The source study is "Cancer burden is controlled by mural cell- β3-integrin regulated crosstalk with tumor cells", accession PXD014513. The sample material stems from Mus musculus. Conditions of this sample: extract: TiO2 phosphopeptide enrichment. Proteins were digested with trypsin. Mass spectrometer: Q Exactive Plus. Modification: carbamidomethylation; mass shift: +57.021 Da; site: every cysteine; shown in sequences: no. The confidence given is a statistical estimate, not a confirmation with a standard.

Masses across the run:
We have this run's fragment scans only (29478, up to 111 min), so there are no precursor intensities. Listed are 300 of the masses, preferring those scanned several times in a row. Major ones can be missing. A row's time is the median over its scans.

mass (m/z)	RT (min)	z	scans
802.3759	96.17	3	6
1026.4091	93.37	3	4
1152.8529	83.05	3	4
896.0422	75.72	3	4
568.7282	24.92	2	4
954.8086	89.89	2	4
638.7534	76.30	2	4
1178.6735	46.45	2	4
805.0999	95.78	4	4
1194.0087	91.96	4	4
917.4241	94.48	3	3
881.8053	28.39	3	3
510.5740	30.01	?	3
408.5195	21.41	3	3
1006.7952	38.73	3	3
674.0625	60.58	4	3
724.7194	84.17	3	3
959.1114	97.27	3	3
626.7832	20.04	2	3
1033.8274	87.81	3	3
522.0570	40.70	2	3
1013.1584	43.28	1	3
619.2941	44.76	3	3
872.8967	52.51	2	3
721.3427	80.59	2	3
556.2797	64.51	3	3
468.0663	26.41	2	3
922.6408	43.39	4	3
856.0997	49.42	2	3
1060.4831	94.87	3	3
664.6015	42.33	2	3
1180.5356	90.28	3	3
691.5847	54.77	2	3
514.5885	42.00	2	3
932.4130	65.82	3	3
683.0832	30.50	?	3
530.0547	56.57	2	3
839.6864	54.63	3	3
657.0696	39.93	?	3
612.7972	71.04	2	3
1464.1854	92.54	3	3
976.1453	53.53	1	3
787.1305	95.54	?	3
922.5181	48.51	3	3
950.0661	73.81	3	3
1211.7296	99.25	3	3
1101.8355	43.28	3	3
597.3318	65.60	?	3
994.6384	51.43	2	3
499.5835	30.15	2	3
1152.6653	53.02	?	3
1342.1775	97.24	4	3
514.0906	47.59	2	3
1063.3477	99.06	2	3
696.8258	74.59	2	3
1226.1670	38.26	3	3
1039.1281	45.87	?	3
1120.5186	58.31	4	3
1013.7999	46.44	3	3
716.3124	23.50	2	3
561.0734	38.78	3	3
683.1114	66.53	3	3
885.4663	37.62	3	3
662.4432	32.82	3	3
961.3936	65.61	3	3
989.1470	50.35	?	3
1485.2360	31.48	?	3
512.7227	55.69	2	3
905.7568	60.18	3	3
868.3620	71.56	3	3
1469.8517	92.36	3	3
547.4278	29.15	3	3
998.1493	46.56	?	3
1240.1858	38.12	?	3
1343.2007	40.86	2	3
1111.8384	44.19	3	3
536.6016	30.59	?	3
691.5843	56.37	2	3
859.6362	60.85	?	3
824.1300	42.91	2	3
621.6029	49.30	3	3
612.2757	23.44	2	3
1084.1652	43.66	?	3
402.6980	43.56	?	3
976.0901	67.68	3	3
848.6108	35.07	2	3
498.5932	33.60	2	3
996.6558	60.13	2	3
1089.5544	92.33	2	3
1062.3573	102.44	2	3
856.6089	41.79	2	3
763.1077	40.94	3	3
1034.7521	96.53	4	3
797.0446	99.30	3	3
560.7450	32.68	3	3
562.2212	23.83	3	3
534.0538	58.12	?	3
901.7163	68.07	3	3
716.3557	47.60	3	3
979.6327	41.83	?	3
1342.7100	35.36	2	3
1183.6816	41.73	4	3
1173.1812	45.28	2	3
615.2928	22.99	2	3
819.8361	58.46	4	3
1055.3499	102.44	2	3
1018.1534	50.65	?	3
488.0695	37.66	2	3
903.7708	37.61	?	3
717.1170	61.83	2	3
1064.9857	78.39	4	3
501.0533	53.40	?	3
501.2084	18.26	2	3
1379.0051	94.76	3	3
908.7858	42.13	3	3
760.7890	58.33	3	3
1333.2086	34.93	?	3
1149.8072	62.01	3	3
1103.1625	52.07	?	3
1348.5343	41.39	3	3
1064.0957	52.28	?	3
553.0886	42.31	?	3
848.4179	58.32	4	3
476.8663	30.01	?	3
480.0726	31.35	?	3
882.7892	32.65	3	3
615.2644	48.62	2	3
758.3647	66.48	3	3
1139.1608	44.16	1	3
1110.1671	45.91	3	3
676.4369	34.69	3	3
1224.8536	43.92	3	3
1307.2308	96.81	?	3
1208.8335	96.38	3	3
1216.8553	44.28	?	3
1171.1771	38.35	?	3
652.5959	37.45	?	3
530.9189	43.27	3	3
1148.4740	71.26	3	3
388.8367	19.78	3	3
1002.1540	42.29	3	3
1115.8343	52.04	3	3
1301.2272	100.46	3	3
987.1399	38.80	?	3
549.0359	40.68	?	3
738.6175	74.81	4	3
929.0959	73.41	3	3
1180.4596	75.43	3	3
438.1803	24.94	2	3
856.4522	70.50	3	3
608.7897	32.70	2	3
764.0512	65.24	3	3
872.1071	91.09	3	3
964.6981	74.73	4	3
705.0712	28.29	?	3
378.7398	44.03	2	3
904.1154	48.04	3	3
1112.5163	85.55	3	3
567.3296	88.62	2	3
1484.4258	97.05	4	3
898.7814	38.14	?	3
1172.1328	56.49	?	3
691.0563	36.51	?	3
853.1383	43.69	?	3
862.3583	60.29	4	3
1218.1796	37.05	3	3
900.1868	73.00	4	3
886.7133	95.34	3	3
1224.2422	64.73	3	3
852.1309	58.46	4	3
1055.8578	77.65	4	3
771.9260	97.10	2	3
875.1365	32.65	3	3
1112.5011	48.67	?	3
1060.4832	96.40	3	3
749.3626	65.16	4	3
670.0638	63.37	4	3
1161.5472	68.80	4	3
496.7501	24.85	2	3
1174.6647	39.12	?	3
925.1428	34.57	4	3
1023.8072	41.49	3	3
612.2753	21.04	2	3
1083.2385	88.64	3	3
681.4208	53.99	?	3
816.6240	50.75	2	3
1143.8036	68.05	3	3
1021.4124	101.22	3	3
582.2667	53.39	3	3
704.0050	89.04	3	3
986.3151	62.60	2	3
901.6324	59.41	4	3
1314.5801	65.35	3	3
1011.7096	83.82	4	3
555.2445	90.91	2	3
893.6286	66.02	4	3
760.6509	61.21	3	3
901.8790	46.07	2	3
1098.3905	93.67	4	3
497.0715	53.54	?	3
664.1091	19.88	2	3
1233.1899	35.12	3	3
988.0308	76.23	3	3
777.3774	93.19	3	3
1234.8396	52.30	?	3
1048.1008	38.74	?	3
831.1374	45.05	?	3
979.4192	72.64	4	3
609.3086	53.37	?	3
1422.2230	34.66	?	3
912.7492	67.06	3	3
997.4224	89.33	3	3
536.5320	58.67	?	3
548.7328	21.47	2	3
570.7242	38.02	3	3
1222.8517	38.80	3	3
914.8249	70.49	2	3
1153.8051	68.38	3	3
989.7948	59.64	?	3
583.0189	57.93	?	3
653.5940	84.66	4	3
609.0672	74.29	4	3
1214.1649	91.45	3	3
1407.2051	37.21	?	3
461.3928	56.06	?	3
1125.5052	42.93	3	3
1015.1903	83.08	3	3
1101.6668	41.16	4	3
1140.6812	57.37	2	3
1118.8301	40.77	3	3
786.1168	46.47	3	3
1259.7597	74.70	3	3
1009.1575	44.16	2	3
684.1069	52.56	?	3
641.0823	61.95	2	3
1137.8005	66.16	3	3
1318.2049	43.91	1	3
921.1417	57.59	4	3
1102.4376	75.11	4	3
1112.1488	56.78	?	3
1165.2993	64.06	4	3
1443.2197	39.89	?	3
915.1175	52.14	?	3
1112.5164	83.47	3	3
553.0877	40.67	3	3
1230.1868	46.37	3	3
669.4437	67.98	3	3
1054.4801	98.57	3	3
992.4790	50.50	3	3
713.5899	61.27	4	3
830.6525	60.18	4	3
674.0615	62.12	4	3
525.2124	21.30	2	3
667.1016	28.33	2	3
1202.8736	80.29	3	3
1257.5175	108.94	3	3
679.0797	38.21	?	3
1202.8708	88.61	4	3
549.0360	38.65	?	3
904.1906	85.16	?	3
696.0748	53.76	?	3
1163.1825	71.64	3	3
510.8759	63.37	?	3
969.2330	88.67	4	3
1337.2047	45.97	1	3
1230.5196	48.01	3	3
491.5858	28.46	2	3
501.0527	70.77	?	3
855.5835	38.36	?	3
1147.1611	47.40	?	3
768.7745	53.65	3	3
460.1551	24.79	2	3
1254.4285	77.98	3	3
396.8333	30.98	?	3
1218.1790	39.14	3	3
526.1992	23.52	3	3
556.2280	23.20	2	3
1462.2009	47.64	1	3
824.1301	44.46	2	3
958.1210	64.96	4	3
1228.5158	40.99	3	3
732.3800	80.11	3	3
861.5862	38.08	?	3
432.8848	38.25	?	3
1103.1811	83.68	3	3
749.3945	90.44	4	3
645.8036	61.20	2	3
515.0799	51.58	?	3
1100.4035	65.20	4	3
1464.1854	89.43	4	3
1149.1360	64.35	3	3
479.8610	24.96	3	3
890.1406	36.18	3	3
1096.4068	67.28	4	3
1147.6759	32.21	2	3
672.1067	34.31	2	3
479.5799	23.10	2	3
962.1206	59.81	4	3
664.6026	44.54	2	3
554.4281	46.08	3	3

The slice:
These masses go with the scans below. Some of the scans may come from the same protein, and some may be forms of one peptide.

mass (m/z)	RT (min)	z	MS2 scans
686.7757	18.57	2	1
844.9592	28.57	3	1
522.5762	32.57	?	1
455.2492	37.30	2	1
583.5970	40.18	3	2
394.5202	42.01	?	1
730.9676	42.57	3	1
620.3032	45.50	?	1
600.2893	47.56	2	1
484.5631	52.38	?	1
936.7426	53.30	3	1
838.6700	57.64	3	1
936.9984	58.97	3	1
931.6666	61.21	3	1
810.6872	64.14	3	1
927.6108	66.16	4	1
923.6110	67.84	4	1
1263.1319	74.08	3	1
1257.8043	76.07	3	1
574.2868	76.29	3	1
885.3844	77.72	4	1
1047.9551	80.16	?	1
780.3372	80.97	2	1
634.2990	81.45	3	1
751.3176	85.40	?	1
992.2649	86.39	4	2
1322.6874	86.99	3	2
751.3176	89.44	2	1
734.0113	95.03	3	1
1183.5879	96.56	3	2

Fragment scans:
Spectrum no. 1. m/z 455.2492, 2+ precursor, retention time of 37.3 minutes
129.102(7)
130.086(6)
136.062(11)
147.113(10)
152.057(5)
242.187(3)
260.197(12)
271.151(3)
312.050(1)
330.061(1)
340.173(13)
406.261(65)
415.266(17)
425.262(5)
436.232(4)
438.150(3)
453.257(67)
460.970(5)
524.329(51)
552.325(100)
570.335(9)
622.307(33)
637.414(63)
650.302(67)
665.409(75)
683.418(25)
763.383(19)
Annotation: 147.11 y1; 260.20 y2; 271.15 b2; 438.15 b3; 650.30 b5; 763.38 b6; 129.10 y1-H2O; 130.09 y1-NH3; 242.19 y2-H2O; 340.17 b3-H3PO4; 453.26 b4-H3PO4; 552.33 b5-H3PO4; 665.41 b6-H3PO4; 622.31 a5; 406.26 p-H3PO4^2
Best candidate: RNS(+79.97)LVLK, very high
Protein: Myotubularin-related protein 10 (Mtmr10, Q7TPM9)

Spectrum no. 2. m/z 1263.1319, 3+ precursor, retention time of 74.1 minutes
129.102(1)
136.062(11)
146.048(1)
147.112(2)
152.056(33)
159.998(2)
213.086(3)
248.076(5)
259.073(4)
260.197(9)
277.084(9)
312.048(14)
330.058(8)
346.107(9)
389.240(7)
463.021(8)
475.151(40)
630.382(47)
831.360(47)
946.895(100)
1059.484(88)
Annotation: 147.11 y1; 260.20 y2; 389.24 y3; 630.38 y5; 831.36 y14^2; 1059.48 y18^2; 277.08 b2; 129.10 y1-H2O; 213.09 b2-CH4SO; 259.07 b2-H2O; 346.11 b3-H3PO4; 475.15 b4-H3PO4
Best candidate: M(+15.99)ES(+79.97)EAGADDS(+79.97)AEEGDLLDDDDNEDRGDDQLELK, high
Protein: Heterogeneous nuclear ribonucleoproteins C1/C2 (Hnrnpc, Q9Z204)

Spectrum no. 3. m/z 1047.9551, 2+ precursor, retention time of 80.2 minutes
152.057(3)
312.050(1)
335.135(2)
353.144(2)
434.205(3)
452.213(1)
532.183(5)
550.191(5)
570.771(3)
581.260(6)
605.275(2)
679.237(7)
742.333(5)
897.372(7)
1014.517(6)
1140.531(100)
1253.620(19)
Annotation: 605.28 y5; 742.33 y6; 1140.53 y10; 570.77 y10^2; 1253.62 y11; 550.19 b5; 679.24 b6; 353.14 b4-H3PO4; 452.21 b5-H3PO4; 532.18 b5-H2O; 581.26 b6-H3PO4
Best candidate: (-17.03)-QAS(+79.97)TVEYLPGMLHSNCPK, moderate; else (-17.03)-QAST(+79.97)VEYLPGMLHSNCPK, very low
The doubt is over which residue is modified.
Protein: Nonsense-mediated mRNA decay factor SMG8 (Smg8, Q8VE18)

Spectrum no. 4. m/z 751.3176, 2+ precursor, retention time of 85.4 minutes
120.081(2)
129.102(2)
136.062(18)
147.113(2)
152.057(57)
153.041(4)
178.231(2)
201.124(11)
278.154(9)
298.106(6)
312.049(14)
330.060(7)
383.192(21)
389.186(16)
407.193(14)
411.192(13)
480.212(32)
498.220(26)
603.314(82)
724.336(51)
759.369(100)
Annotation: 147.11 y1; 278.15 y2; 407.19 y3; 603.31 y5; 298.11 b3; 411.19 b4; 498.22 b5; 129.10 y1-H2O; 389.19 y3-H2O; 759.37 y7-H3PO4; 480.21 b5-H2O; 383.19 a4; 201.12 int LS; 120.08 imm(F)
Best candidate: (-17.03)-QADLSFSS(+79.97)PVEMK, moderate; else (-17.03)-QADLSFS(+79.97)SPVEMK, very low
The doubt is over which residue is modified.
Protein: Heterogeneous nuclear ribonucleoproteins C1/C2 (Hnrnpc, Q9Z204)

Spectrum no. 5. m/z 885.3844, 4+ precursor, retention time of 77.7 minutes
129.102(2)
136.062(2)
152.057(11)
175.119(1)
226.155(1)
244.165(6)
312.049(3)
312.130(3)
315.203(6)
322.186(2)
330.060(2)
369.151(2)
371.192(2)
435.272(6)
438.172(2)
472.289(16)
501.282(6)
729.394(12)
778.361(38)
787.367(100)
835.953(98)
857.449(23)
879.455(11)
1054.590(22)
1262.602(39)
Annotation: 244.17 y2; 315.20 y3; 501.28 y4; 729.39 y6; 857.45 y7; 129.10 y1-H2O; 226.16 y2-H2O; 371.19 int ELQ
Best candidate: VVKPT(+79.97)PIADHDSESDDEEDS(+79.97)LELQEVWAPK, very low; else VVKPT(+79.97)PIADHDS(+79.97)ESDDEEDSLELQEVWAPK, very low; else VVKPT(+79.97)PIADHDSES(+79.97)DDEEDSLELQEVWAPK, very low; else VVKPTPIADHDS(+79.97)ESDDEEDS(+79.97)LELQEVWAPK, very low
The doubt is over which residue is modified.
Protein: F-box only protein 38 (Fbxo38, Q8BMI0), if the peptide is right

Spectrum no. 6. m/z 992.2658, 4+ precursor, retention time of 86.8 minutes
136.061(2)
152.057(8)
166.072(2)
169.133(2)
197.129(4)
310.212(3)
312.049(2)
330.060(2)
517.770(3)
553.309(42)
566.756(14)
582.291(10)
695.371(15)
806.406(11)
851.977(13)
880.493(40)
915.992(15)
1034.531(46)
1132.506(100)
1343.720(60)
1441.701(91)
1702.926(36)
Annotation: 553.31 y5; 1132.51 y10; 566.76 y10^2; 1441.70 y13; 880.49 b8; 1702.93 b16; 851.98 b16^2; 915.99 b17^2; 1034.53 y10-H3PO4; 517.77 y10-H3PO4^2; 1343.72 y13-H3PO4; 169.13 int VP-CO; 197.13 int VP; 310.21 int IPV; 582.29 int PVAAEN
Best candidate: TEPLRPSVPQN(+0.98)GNVLVQPVAAENIPVIPLS(+79.97)DSPPPSR, low; else TEPLRPSVPQNGN(+0.98)VLVQPVAAENIPVIPLS(+79.97)DSPPPSR, very low
Protein: NK-tumor recognition protein (Nktr, P30415), if the peptide is right

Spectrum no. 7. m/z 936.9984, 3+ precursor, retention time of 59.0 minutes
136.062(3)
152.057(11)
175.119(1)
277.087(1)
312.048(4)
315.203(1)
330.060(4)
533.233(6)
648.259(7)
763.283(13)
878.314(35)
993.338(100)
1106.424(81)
Annotation: 175.12 y1; 533.23 y4; 648.26 y5; 763.28 y6; 878.31 y7; 993.34 y8; 1106.42 y9; 277.09 b2
Best candidate: M(+15.99)ES(+79.97)EAGADDSAEEGDLLDDDDNEDR, low; else M(+15.99)ESEAGADDS(+79.97)AEEGDLLDDDDNEDR, very low
The doubt is over which residue is modified.
Protein: Heterogeneous nuclear ribonucleoproteins C1/C2 (Hnrnpc, Q9Z204)

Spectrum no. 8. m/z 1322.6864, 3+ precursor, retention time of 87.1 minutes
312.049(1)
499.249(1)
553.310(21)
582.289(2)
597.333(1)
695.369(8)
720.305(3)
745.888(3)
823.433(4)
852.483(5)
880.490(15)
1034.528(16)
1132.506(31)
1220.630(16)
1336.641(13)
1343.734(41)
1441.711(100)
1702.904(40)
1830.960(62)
Annotation: 553.31 y5; 720.31 y6; 1132.51 y10; 1441.71 y13; 597.33 b5; 880.49 b8; 1220.63 b11; 745.89 b14^2; 1702.90 b16; 1830.96 b17; 1034.53 y10-H3PO4; 1343.73 y13-H3PO4; 582.29 int PVAAEN
Best candidate: TEPLRPSVPQN(+0.98)GNVLVQPVAAENIPVIPLSDS(+79.97)PPPSR, high
Protein: NK-tumor recognition protein (Nktr, P30415)

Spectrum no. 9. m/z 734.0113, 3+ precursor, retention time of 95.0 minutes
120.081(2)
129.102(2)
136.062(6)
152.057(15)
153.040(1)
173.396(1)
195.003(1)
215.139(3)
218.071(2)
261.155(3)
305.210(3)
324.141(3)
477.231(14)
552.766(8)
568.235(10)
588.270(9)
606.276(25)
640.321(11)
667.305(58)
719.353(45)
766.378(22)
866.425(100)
Annotation: 261.16 y2; 477.23 y4; 606.28 y5; 719.35 y6; 866.43 y7; 129.10 y1-H2O; 588.27 y5-H2O; 552.77 y9-H2O^2; 568.24 b7-H3PO4; 667.31 b8-H3PO4; 766.38 b9-H3PO4; 215.14 int TL; 120.08 imm(F)
Best candidate: AGS(+79.97)PGSEVVTLQQFLEESNK, moderate; else AGSPGS(+79.97)EVVTLQQFLEESNK, very low
The doubt is over which residue is modified.
Protein: Girdin (Ccdc88a, Q5SNZ0)

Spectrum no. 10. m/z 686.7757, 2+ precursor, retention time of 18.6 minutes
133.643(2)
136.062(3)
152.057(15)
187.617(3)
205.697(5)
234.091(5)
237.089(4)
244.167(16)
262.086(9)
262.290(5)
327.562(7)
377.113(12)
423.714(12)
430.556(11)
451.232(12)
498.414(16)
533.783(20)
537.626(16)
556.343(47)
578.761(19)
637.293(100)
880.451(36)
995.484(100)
Annotation: 244.17 y2; 556.34 y5; 262.09 b2; 377.11 b3; 234.09 a2
Best candidate: TCDEGSS(+79.97)PSKPK, moderate; else TCDEGS(+79.97)SPSKPK, very low
The doubt is over which residue is modified.
Protein: NK-tumor recognition protein (Nktr, P30415)

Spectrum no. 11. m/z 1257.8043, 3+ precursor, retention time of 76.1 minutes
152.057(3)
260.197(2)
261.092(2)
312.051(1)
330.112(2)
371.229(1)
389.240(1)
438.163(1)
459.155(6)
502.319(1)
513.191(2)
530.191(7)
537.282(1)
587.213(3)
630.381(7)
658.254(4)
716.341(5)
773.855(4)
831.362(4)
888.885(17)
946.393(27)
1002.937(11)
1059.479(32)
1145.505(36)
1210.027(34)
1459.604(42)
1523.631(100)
Relative to scan 2, the neutral mass is about 15.98 Da lighter. Recurring here: that scan's y2, y3, y5, y14^2 and y18^2.
Annotation: 260.20 y2; 389.24 y3; 502.32 y4; 630.38 y5; 537.28 y9^2; 716.34 y12^2; 773.86 y13^2; 831.36 y14^2; 888.89 y15^2; 946.39 y16^2; 1002.94 y17^2; 1059.48 y18^2; 1145.51 y20^2; 1210.03 y21^2; 261.09 b2; 371.23 y3-H2O; 1459.60 y26-H3PO4^2; 1523.63 y28-H3PO4^2; 330.11 b3-H3PO4; 459.16 b4-H3PO4; 530.19 b5-H3PO4; 587.21 b6-H3PO4; 658.25 b7-H3PO4
Best candidate: MES(+79.97)EAGADDS(+79.97)AEEGDLLDDDDNEDRGDDQLELK, very high
Protein: Heterogeneous nuclear ribonucleoproteins C1/C2 (Hnrnpc, Q9Z204)

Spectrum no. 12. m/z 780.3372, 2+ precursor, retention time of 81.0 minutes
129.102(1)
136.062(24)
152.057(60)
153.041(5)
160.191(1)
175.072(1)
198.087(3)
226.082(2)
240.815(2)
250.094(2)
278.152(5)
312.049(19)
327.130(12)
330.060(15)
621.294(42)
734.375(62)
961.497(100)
Annotation: 278.15 y2; 621.29 y5; 734.38 y6; 961.50 y8; 175.07 b2; 129.10 y1-H2O
Best candidate: SSS(+79.97)QENLLDEVMK, moderate; else SS(+79.97)SQENLLDEVMK, very low; else S(+79.97)SSQENLLDEVMK, very low
The doubt is over which residue is modified.
Protein: Girdin (Ccdc88a, Q5SNZ0)

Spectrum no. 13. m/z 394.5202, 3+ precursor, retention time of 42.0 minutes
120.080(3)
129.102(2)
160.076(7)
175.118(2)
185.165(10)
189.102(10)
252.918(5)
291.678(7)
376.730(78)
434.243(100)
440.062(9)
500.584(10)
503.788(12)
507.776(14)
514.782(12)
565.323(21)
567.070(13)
Annotation: 175.12 y1; 291.68 y5^2; 376.73 y7^2; 434.24 y8^2; 507.78 y9^2; 565.32 y5-NH3; 120.08 imm(F)
Best candidate: S(+79.97)FDAVGPRPR, very high
Protein: SID1 transmembrane family member 2 (Sidt2, Q8CIF6)

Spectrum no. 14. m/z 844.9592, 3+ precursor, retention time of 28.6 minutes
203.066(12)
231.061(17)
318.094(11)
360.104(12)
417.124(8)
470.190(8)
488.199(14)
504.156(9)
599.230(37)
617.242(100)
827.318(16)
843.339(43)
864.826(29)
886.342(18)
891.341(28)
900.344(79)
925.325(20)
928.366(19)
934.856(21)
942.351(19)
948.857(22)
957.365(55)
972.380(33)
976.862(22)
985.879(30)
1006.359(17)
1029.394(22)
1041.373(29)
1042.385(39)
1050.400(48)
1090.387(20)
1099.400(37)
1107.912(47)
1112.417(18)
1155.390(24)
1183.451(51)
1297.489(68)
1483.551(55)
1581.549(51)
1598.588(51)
Annotation: 231.06 b2; 360.10 b3; 488.20 b4; 617.24 b5; 843.34 b7; 972.38 b8; 1029.39 b9; 1006.36 b17^2; 318.09 y3-H2O; 504.16 y5-H2O; 470.19 b4-H2O; 599.23 b5-H2O; 864.83 b15-H3PO4^2; 900.34 b16-H3PO4^2; 957.37 b17-H3PO4^2; 985.88 b18-H3PO4^2; 1050.40 b19-H3PO4^2; 1090.39 b19-H2O^2; 1107.91 b20-H3PO4^2; 203.07 a2; 417.12 int GEDD
Best candidate: DDEKEPEEGEDDRDS(+79.97)ANGEDDS, very high
Protein: Heterogeneous nuclear ribonucleoproteins C1/C2 (Hnrnpc, Q9Z204)

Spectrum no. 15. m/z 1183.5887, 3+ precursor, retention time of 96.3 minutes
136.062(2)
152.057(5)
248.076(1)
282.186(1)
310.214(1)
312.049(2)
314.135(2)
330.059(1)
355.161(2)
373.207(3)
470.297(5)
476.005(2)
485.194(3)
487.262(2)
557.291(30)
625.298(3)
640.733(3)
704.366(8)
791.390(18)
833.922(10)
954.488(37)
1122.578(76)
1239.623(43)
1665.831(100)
Annotation: 373.21 y3; 557.29 y5; 704.37 y6; 791.39 y7; 1239.62 y11; 1665.83 y15; 470.30 b4; 954.49 b9; 1122.58 b11; 310.21 int PVL; 314.14 int PTD; 355.16 int GEPA
Best candidate: KILDPNSGEPAPVLSS(+79.97)PTPTDLSTFLSFPSPEK, moderate; else KILDPNSGEPAPVLS(+79.97)SPTPTDLSTFLSFPSPEK, very low; else KILDPNSGEPAPVLSSPT(+79.97)PTDLSTFLSFPSPEK, very low
The doubt is over which residue is modified.
Protein: Ran GTPase-activating protein 1 (Rangap1, P46061)

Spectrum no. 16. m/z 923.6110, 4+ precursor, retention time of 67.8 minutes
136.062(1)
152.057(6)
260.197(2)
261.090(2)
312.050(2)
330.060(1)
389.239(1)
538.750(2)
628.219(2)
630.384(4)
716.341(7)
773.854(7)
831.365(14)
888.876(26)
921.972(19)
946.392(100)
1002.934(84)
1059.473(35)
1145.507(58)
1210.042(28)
Annotation: 260.20 y2; 389.24 y3; 630.38 y5; 716.34 y12^2; 773.85 y13^2; 831.37 y14^2; 888.88 y15^2; 946.39 y16^2; 1002.93 y17^2; 1059.47 y18^2; 1145.51 y20^2; 261.09 b2
Best candidate: MES(+79.97)EAGADDSAEEGDLLDDDDNEDRGDDQLELK, low; else MESEAGADDS(+79.97)AEEGDLLDDDDNEDRGDDQLELK, low
The doubt is over which residue is modified.
Protein: Heterogeneous nuclear ribonucleoproteins C1/C2 (Hnrnpc, Q9Z204)

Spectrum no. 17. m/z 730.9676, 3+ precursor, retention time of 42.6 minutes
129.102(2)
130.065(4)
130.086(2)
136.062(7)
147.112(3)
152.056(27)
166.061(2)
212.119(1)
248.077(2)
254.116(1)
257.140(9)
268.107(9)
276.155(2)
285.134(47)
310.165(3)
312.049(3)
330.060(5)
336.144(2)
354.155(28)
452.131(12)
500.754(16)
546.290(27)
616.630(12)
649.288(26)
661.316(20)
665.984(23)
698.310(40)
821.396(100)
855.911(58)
Annotation: 147.11 y1; 276.16 y2; 546.29 y5; 661.32 y6; 500.75 y9^2; 285.13 b2; 452.13 b3; 129.10 y1-H2O; 130.09 y1-NH3; 821.40 y15-H3PO4^2; 354.16 b3-H3PO4; 257.14 a2; 698.31 p-H3PO4^3
Best candidate: FHS(+79.97)PSTTWS(+79.97)PNKDAAQEK, moderate; else FHS(+79.97)PS(+79.97)TTWSPNKDAAQEK, very low; else FHS(+79.97)PSTT(+79.97)WSPNKDAAQEK, very low
The doubt is over which residue is modified.
Protein: MKIAA3013 protein (Scaf11, Q6ZPE9)

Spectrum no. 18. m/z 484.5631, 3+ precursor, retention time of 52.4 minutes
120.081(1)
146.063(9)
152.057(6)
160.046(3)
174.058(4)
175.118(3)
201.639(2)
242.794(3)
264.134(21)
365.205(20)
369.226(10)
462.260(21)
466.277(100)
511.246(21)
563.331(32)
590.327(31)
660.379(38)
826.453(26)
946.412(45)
Annotation: 175.12 y1; 369.23 y3; 466.28 y4; 563.33 y5; 660.38 y6; 511.25 y9^2; 174.06 b1; 365.21 y7-H3PO4^2; 826.45 y8-H3PO4; 462.26 y9-H3PO4^2; 146.06 a1
Best candidate: (+42.01)-MEKPPS(+79.97)PPPPPR, very high
Protein: Thioredoxin reductase 3 (Txnrd3, Q99MD6)

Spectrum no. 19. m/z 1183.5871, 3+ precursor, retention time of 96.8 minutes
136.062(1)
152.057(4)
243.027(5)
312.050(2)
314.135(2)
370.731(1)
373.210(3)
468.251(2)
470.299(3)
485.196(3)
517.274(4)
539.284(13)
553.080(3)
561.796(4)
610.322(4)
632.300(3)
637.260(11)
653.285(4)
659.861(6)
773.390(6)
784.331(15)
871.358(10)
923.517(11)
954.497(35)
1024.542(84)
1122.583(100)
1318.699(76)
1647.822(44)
Annotation: 373.21 y3; 637.26 y5; 784.33 y6; 871.36 y7; 470.30 b4; 954.50 b9; 1122.58 b11; 561.80 b11^2; 610.32 b12^2; 1318.70 b13; 659.86 b13^2; 539.28 y5-H3PO4; 773.39 y7-H3PO4; 1647.82 y15-H3PO4; 517.27 b10-H2O^2; 314.14 int PTD
Best candidate: KILDPNSGEPAPVLSSPTPTDLSTFLSFPS(+79.97)PEK, high
Protein: Ran GTPase-activating protein 1 (Rangap1, P46061)

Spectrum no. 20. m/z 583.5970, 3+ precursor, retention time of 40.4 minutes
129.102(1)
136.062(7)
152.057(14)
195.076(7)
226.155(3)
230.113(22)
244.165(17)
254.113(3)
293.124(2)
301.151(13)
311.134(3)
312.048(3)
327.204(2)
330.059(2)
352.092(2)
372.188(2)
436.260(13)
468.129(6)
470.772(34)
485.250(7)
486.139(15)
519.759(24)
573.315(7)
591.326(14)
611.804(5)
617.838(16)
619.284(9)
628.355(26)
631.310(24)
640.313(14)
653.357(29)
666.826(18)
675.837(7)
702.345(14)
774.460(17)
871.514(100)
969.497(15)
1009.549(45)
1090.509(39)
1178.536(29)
Annotation: 244.17 y2; 619.28 y5; 969.50 y8; 485.25 y8^2; 230.11 b2; 301.15 b3; 372.19 b4; 129.10 y1-H2O; 226.16 y2-H2O; 327.20 y3-H3PO4; 774.46 y7-H3PO4; 871.51 y8-H3PO4; 436.26 y8-H3PO4^2; 519.76 y9-H3PO4^2; 611.80 y11-H3PO4^2; 640.31 y12-H3PO4^2; 675.84 y13-H3PO4^2; 352.09 int PSS(+79.97)
Best candidate: TQAAGPSS(+79.97)PPRPPT(+79.97)PK, very high
Protein: DNA repair protein XRCC1 (Xrcc1, Q60596)

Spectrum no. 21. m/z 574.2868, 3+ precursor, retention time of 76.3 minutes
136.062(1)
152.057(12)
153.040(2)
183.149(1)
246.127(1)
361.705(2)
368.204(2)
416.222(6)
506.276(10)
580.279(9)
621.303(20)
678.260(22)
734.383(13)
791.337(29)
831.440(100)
Annotation: 506.28 y4; 621.30 y5; 734.38 y6; 831.44 y7; 416.22 y7^2; 678.26 b6; 791.34 b7; 368.20 b4-H3PO4; 580.28 b6-H3PO4
Best candidate: RAS(+79.97)APDLVPLDLSMR, very high
Protein: Zinc finger protein 516 (Znf516, Q7TSH3)

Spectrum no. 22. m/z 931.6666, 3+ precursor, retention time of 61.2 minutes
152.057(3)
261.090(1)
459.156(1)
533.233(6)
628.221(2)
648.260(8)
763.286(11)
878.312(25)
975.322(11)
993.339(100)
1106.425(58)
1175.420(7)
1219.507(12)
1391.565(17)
Annotation: 533.23 y4; 648.26 y5; 763.29 y6; 878.31 y7; 993.34 y8; 1106.43 y9; 1219.51 y10; 1391.57 y12; 261.09 b2; 459.16 b4-H3PO4; 1175.42 b12-H3PO4
Best candidate: MES(+79.97)EAGADDSAEEGDLLDDDDNEDR, low; else MESEAGADDS(+79.97)AEEGDLLDDDDNEDR, low
The doubt is over which residue is modified.
Protein: Heterogeneous nuclear ribonucleoproteins C1/C2 (Hnrnpc, Q9Z204)

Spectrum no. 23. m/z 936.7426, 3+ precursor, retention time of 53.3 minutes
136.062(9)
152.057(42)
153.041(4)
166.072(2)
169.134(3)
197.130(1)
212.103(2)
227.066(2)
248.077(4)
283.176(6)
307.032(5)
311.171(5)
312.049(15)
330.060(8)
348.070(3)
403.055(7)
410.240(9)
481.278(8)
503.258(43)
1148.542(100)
Annotation: -
Best candidate: unknown

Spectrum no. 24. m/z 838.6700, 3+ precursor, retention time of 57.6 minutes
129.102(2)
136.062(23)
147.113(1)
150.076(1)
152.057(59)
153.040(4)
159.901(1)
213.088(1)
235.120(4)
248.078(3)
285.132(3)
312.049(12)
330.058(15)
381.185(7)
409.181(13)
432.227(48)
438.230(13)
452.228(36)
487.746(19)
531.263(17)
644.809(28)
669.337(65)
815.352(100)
Annotation: 147.11 y1; 432.23 y4; 409.18 b4; 669.34 b6; 452.23 b8^2; 487.75 b9^2; 531.26 b10^2; 129.10 y1-H2O; 815.35 y8-H3PO4; 644.81 b13-H2O^2; 381.19 a4; 235.12 int PH
Best candidate: DGVHFLPHASSSAQS(+79.97)PCGS(+79.97)PGMK, low; else DGVHFLPHASS(+79.97)SAQSPCGS(+79.97)PGMK, very low; else DGVHFLPHASSS(+79.97)AQSPCGS(+79.97)PGMK, very low
The doubt is over which residue is modified.
Protein: Girdin (Ccdc88a, Q5SNZ0)

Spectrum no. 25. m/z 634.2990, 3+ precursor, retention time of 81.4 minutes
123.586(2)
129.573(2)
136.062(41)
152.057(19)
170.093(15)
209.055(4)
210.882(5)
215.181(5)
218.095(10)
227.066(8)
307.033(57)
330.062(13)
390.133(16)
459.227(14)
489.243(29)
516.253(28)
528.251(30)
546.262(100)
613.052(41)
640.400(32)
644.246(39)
Annotation: 644.25 y5; 546.26 b5; 459.23 b8^2; 516.25 b9^2; 528.25 b5-H2O
Best candidate: VSKCALEENLLS(+79.97)SSQR, very low; else VSKCALEENLLSSS(+79.97)QR, very low; else VSKCALEENLLSS(+79.97)SQR, very low
The doubt is over which residue is modified.
Protein: Uncharacterized protein (AU040096, Q3UTB4), if the peptide is right

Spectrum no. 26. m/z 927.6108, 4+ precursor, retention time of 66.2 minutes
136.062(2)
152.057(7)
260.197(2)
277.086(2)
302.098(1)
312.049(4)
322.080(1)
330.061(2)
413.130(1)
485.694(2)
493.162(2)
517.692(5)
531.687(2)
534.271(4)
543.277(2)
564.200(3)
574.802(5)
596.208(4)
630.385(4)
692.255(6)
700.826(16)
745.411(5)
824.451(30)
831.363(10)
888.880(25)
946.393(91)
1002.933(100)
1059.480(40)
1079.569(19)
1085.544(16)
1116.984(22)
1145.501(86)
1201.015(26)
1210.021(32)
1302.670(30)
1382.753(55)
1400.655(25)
Compared with scan 2, this peptide measures about 79.96 Da lighter. Shared peaks include that scan's b2, y2, y5, y14^2 and y18^2.
Annotation: 260.20 y2; 630.39 y5; 745.41 y6; 831.36 y14^2; 888.88 y15^2; 946.39 y16^2; 1002.93 y17^2; 1059.48 y18^2; 1116.98 y19^2; 1145.50 y20^2; 1210.02 y21^2; 277.09 b2; 493.16 b4; 564.20 b5; 692.26 b7; 1201.02 y21-H2O^2; 302.10 int ADD
Best candidate: M(+15.99)ESEAGADDS(+79.97)AEEGDLLDDDDNEDRGDDQLELK, high
Protein: Heterogeneous nuclear ribonucleoproteins C1/C2 (Hnrnpc, Q9Z204)

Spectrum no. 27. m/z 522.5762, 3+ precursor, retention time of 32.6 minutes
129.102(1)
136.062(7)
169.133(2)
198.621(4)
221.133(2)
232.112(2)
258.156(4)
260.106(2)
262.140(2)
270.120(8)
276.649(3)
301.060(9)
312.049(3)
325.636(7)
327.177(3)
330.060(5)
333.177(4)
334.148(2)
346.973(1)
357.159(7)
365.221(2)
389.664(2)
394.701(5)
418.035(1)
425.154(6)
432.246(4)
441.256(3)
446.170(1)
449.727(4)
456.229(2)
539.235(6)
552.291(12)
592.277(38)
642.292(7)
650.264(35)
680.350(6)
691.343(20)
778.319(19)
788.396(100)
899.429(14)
Annotation: 262.14 y2; 333.18 y3; 432.25 y4; 592.28 y5; 691.34 y6; 788.40 y7; 394.70 y7^2; 258.16 b2; 425.15 b3; 650.26 b5; 325.64 b5^2; 778.32 b6; 389.66 b6^2; 129.10 y1-H2O; 899.43 y8-NH3; 449.73 y8-H2O^2; 327.18 b3-H3PO4; 552.29 b5-H3PO4; 276.65 b5-H3PO4^2; 680.35 b6-H3PO4; 232.11 int VC-CO; 260.11 int VC; 357.16 int PVC; 446.17 int CVAD; 456.23 int PVCV; 642.29 int PVCVAD
Best candidate: TRS(+79.97)PQQPVCVADK, very high
Protein: Ribosomal RNA processing protein 36 homolog (Rrp36, Q3UFY0)

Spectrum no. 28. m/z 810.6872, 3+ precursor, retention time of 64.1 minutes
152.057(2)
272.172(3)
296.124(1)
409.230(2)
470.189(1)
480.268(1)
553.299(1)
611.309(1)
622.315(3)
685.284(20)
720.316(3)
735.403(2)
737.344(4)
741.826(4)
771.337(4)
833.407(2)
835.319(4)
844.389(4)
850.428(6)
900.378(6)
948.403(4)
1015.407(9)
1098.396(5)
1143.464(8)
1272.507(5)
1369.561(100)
Annotation: 272.17 y2; 409.23 y3; 480.27 y4; 611.31 y5; 771.34 y6; 900.38 y7; 1015.41 y8; 1143.46 y9; 1272.51 y10; 1369.56 y11; 685.28 y11^2; 741.83 y12^2; 835.32 b7; 948.40 b8; 737.34 b7-H3PO4; 850.43 b8-H3PO4; 470.19 int PEQD; 553.30 int PEVNI
Best candidate: LDS(+79.97)PEVNIIPEQDECMAHPR, very high
Protein: NK-tumor recognition protein (Nktr, P30415)

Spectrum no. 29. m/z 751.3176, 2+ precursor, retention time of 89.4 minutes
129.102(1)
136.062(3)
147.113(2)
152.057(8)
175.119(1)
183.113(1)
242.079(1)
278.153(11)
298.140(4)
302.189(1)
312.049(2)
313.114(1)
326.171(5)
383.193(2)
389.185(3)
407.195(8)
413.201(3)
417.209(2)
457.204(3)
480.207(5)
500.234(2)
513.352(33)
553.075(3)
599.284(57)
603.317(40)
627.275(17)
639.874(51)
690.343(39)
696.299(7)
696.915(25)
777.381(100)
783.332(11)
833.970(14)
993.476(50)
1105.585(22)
Annotation: 147.11 y1; 278.15 y2; 407.20 y3; 603.32 y5; 690.34 y6; 777.38 y7; 129.10 y1-H2O; 389.19 y3-H2O; 993.48 y9-H3PO4; 480.21 b5-H3PO4; 627.28 b6-H3PO4; 326.17 int PVE; 413.20 int SPVE
Best candidate: (-17.03)-QADLS(+79.97)FSSPVEMK, very high
Protein: Heterogeneous nuclear ribonucleoproteins C1/C2 (Hnrnpc, Q9Z204)

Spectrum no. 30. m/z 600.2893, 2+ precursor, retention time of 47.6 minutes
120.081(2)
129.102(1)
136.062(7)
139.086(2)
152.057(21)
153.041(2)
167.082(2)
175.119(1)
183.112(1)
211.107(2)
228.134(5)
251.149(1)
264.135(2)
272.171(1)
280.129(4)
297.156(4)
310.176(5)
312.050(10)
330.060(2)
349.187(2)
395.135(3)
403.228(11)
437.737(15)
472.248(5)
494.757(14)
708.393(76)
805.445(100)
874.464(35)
Annotation: 310.18 y2; 708.39 y6; 805.45 y7; 403.23 y7^2; 228.13 b2; 395.14 b3; 129.10 y1-H2O; 874.46 y8-H3PO4; 437.74 y8-H3PO4^2; 494.76 y9-H3PO4^2; 211.11 b2-NH3; 297.16 b3-H3PO4
Best candidate: LNS(+79.97)PPSTIYK, very high
Protein: Fibronectin type III domain-containing protein 3B (Fndc3b, Q6NWW9)

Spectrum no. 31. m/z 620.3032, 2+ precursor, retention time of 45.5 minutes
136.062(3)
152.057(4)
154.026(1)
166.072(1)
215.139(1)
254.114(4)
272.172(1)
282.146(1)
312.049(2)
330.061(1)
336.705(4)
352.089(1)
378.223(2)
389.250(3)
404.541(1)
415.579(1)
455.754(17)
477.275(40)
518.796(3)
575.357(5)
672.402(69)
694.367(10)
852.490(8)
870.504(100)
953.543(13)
Annotation: 389.25 y3; 575.36 y5; 672.40 y6; 336.71 y6^2; 870.50 y8; 378.22 y7-H2O^2; 852.49 y8-H2O; 953.54 y9-H3PO4; 477.28 y9-H3PO4^2; 352.09 b3-H2O; 215.14 int IT
Best candidate: STT(+79.97)PTPSVITR, very high
Protein: Zinc finger protein 516 (Znf516, Q7TSH3)

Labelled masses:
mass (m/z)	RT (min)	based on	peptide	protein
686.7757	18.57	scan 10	TCDEGSS(+79.97)PSKPK (site uncertain)	Nktr
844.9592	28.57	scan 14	DDEKEPEEGEDDRDS(+79.97)ANGEDDS	Hnrnpc
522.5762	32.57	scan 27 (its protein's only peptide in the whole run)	TRS(+79.97)PQQPVCVADK	Rrp36 (rests on one peptide)
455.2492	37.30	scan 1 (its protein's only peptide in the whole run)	RNS(+79.97)LVLK	Mtmr10 (rests on one peptide)
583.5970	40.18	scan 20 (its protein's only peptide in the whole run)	TQAAGPSS(+79.97)PPRPPT(+79.97)PK	Xrcc1 (rests on one peptide)
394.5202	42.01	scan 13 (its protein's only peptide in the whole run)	S(+79.97)FDAVGPRPR	Sidt2 (rests on one peptide)
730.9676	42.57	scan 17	FHS(+79.97)PSTTWS(+79.97)PNKDAAQEK (site uncertain)	Scaf11
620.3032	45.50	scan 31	STT(+79.97)PTPSVITR	Znf516
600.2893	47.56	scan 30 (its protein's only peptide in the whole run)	LNS(+79.97)PPSTIYK	Fndc3b (rests on one peptide)
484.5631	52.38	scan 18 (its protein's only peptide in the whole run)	(+42.01)-MEKPPS(+79.97)PPPPPR	Txnrd3 (rests on one peptide)
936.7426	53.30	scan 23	unknown	-
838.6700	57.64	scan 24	DGVHFLPHASSSAQS(+79.97)PCGS(+79.97)PGMK (site uncertain)	Ccdc88a
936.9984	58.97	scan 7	M(+15.99)ES(+79.97)EAGADDSAEEGDLLDDDDNEDR (site uncertain)	Hnrnpc
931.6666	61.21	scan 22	MES(+79.97)EAGADDSAEEGDLLDDDDNEDR (site uncertain)	Hnrnpc
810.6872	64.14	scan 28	LDS(+79.97)PEVNIIPEQDECMAHPR	Nktr
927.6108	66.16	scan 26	M(+15.99)ESEAGADDS(+79.97)AEEGDLLDDDDNEDRGDDQLELK	Hnrnpc
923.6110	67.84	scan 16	MES(+79.97)EAGADDSAEEGDLLDDDDNEDRGDDQLELK (site uncertain)	Hnrnpc
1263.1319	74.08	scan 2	M(+15.99)ES(+79.97)EAGADDS(+79.97)AEEGDLLDDDDNEDRGDDQLELK	Hnrnpc
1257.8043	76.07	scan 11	MES(+79.97)EAGADDS(+79.97)AEEGDLLDDDDNEDRGDDQLELK	Hnrnpc
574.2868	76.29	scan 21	RAS(+79.97)APDLVPLDLSMR	Znf516
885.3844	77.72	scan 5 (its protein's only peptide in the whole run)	VVKPT(+79.97)PIADHDSESDDEEDS(+79.97)LELQEVWAPK (only a guess)	Fbxo38, if the peptide is right (rests on one peptide)
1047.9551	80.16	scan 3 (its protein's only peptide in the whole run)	(-17.03)-QAS(+79.97)TVEYLPGMLHSNCPK (site uncertain)	Smg8 (rests on one peptide)
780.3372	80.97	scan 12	SSS(+79.97)QENLLDEVMK (site uncertain)	Ccdc88a
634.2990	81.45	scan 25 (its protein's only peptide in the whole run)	VSKCALEENLLS(+79.97)SSQR (only a guess)	Uncharacterized protein (Q3UTB4), if the peptide is right (rests on one peptide)
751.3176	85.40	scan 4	(-17.03)-QADLSFSS(+79.97)PVEMK (site uncertain)	Hnrnpc
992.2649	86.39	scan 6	TEPLRPSVPQN(+0.98)GNVLVQPVAAENIPVIPLS(+79.97)DSPPPSR (only a guess)	Nktr, if the peptide is right
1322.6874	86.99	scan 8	TEPLRPSVPQN(+0.98)GNVLVQPVAAENIPVIPLSDS(+79.97)PPPSR	Nktr
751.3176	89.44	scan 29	(-17.03)-QADLS(+79.97)FSSPVEMK	Hnrnpc
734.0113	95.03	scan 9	AGS(+79.97)PGSEVVTLQQFLEESNK (site uncertain)	Ccdc88a
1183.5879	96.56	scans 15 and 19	KILDPNSGEPAPVLSSPTPTDLSTFLSFPS(+79.97)PEK	Rangap1

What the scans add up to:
- Scans 2, 4, 7, 11, 14, 16, 22, 26 and 29: 4 peptides of Heterogeneous nuclear ribonucleoproteins C1/C2 (Hnrnpc, Q9Z204). These scans cover residues 225-237 and 259-313 of its 313 residues.
- Scans 8, 10 and 28: 3 peptides of NK-tumor recognition protein (Nktr, P30415). These scans cover residues 580-616, 1054-1065 and 1146-1165 of its 1453 residues. Scan 6 may belong here too.
- Scans 9, 12 and 24: 3 peptides of Girdin (Ccdc88a, Q5SNZ0). These scans cover residues 219-241, 1675-1694 and 1702-1714 of its 1873 residues.
- Scans 21 and 31: 2 peptides of Zinc finger protein 516 (Znf516, Q7TSH3). These scans cover residues 718-732 and 921-931 of its 1157 residues.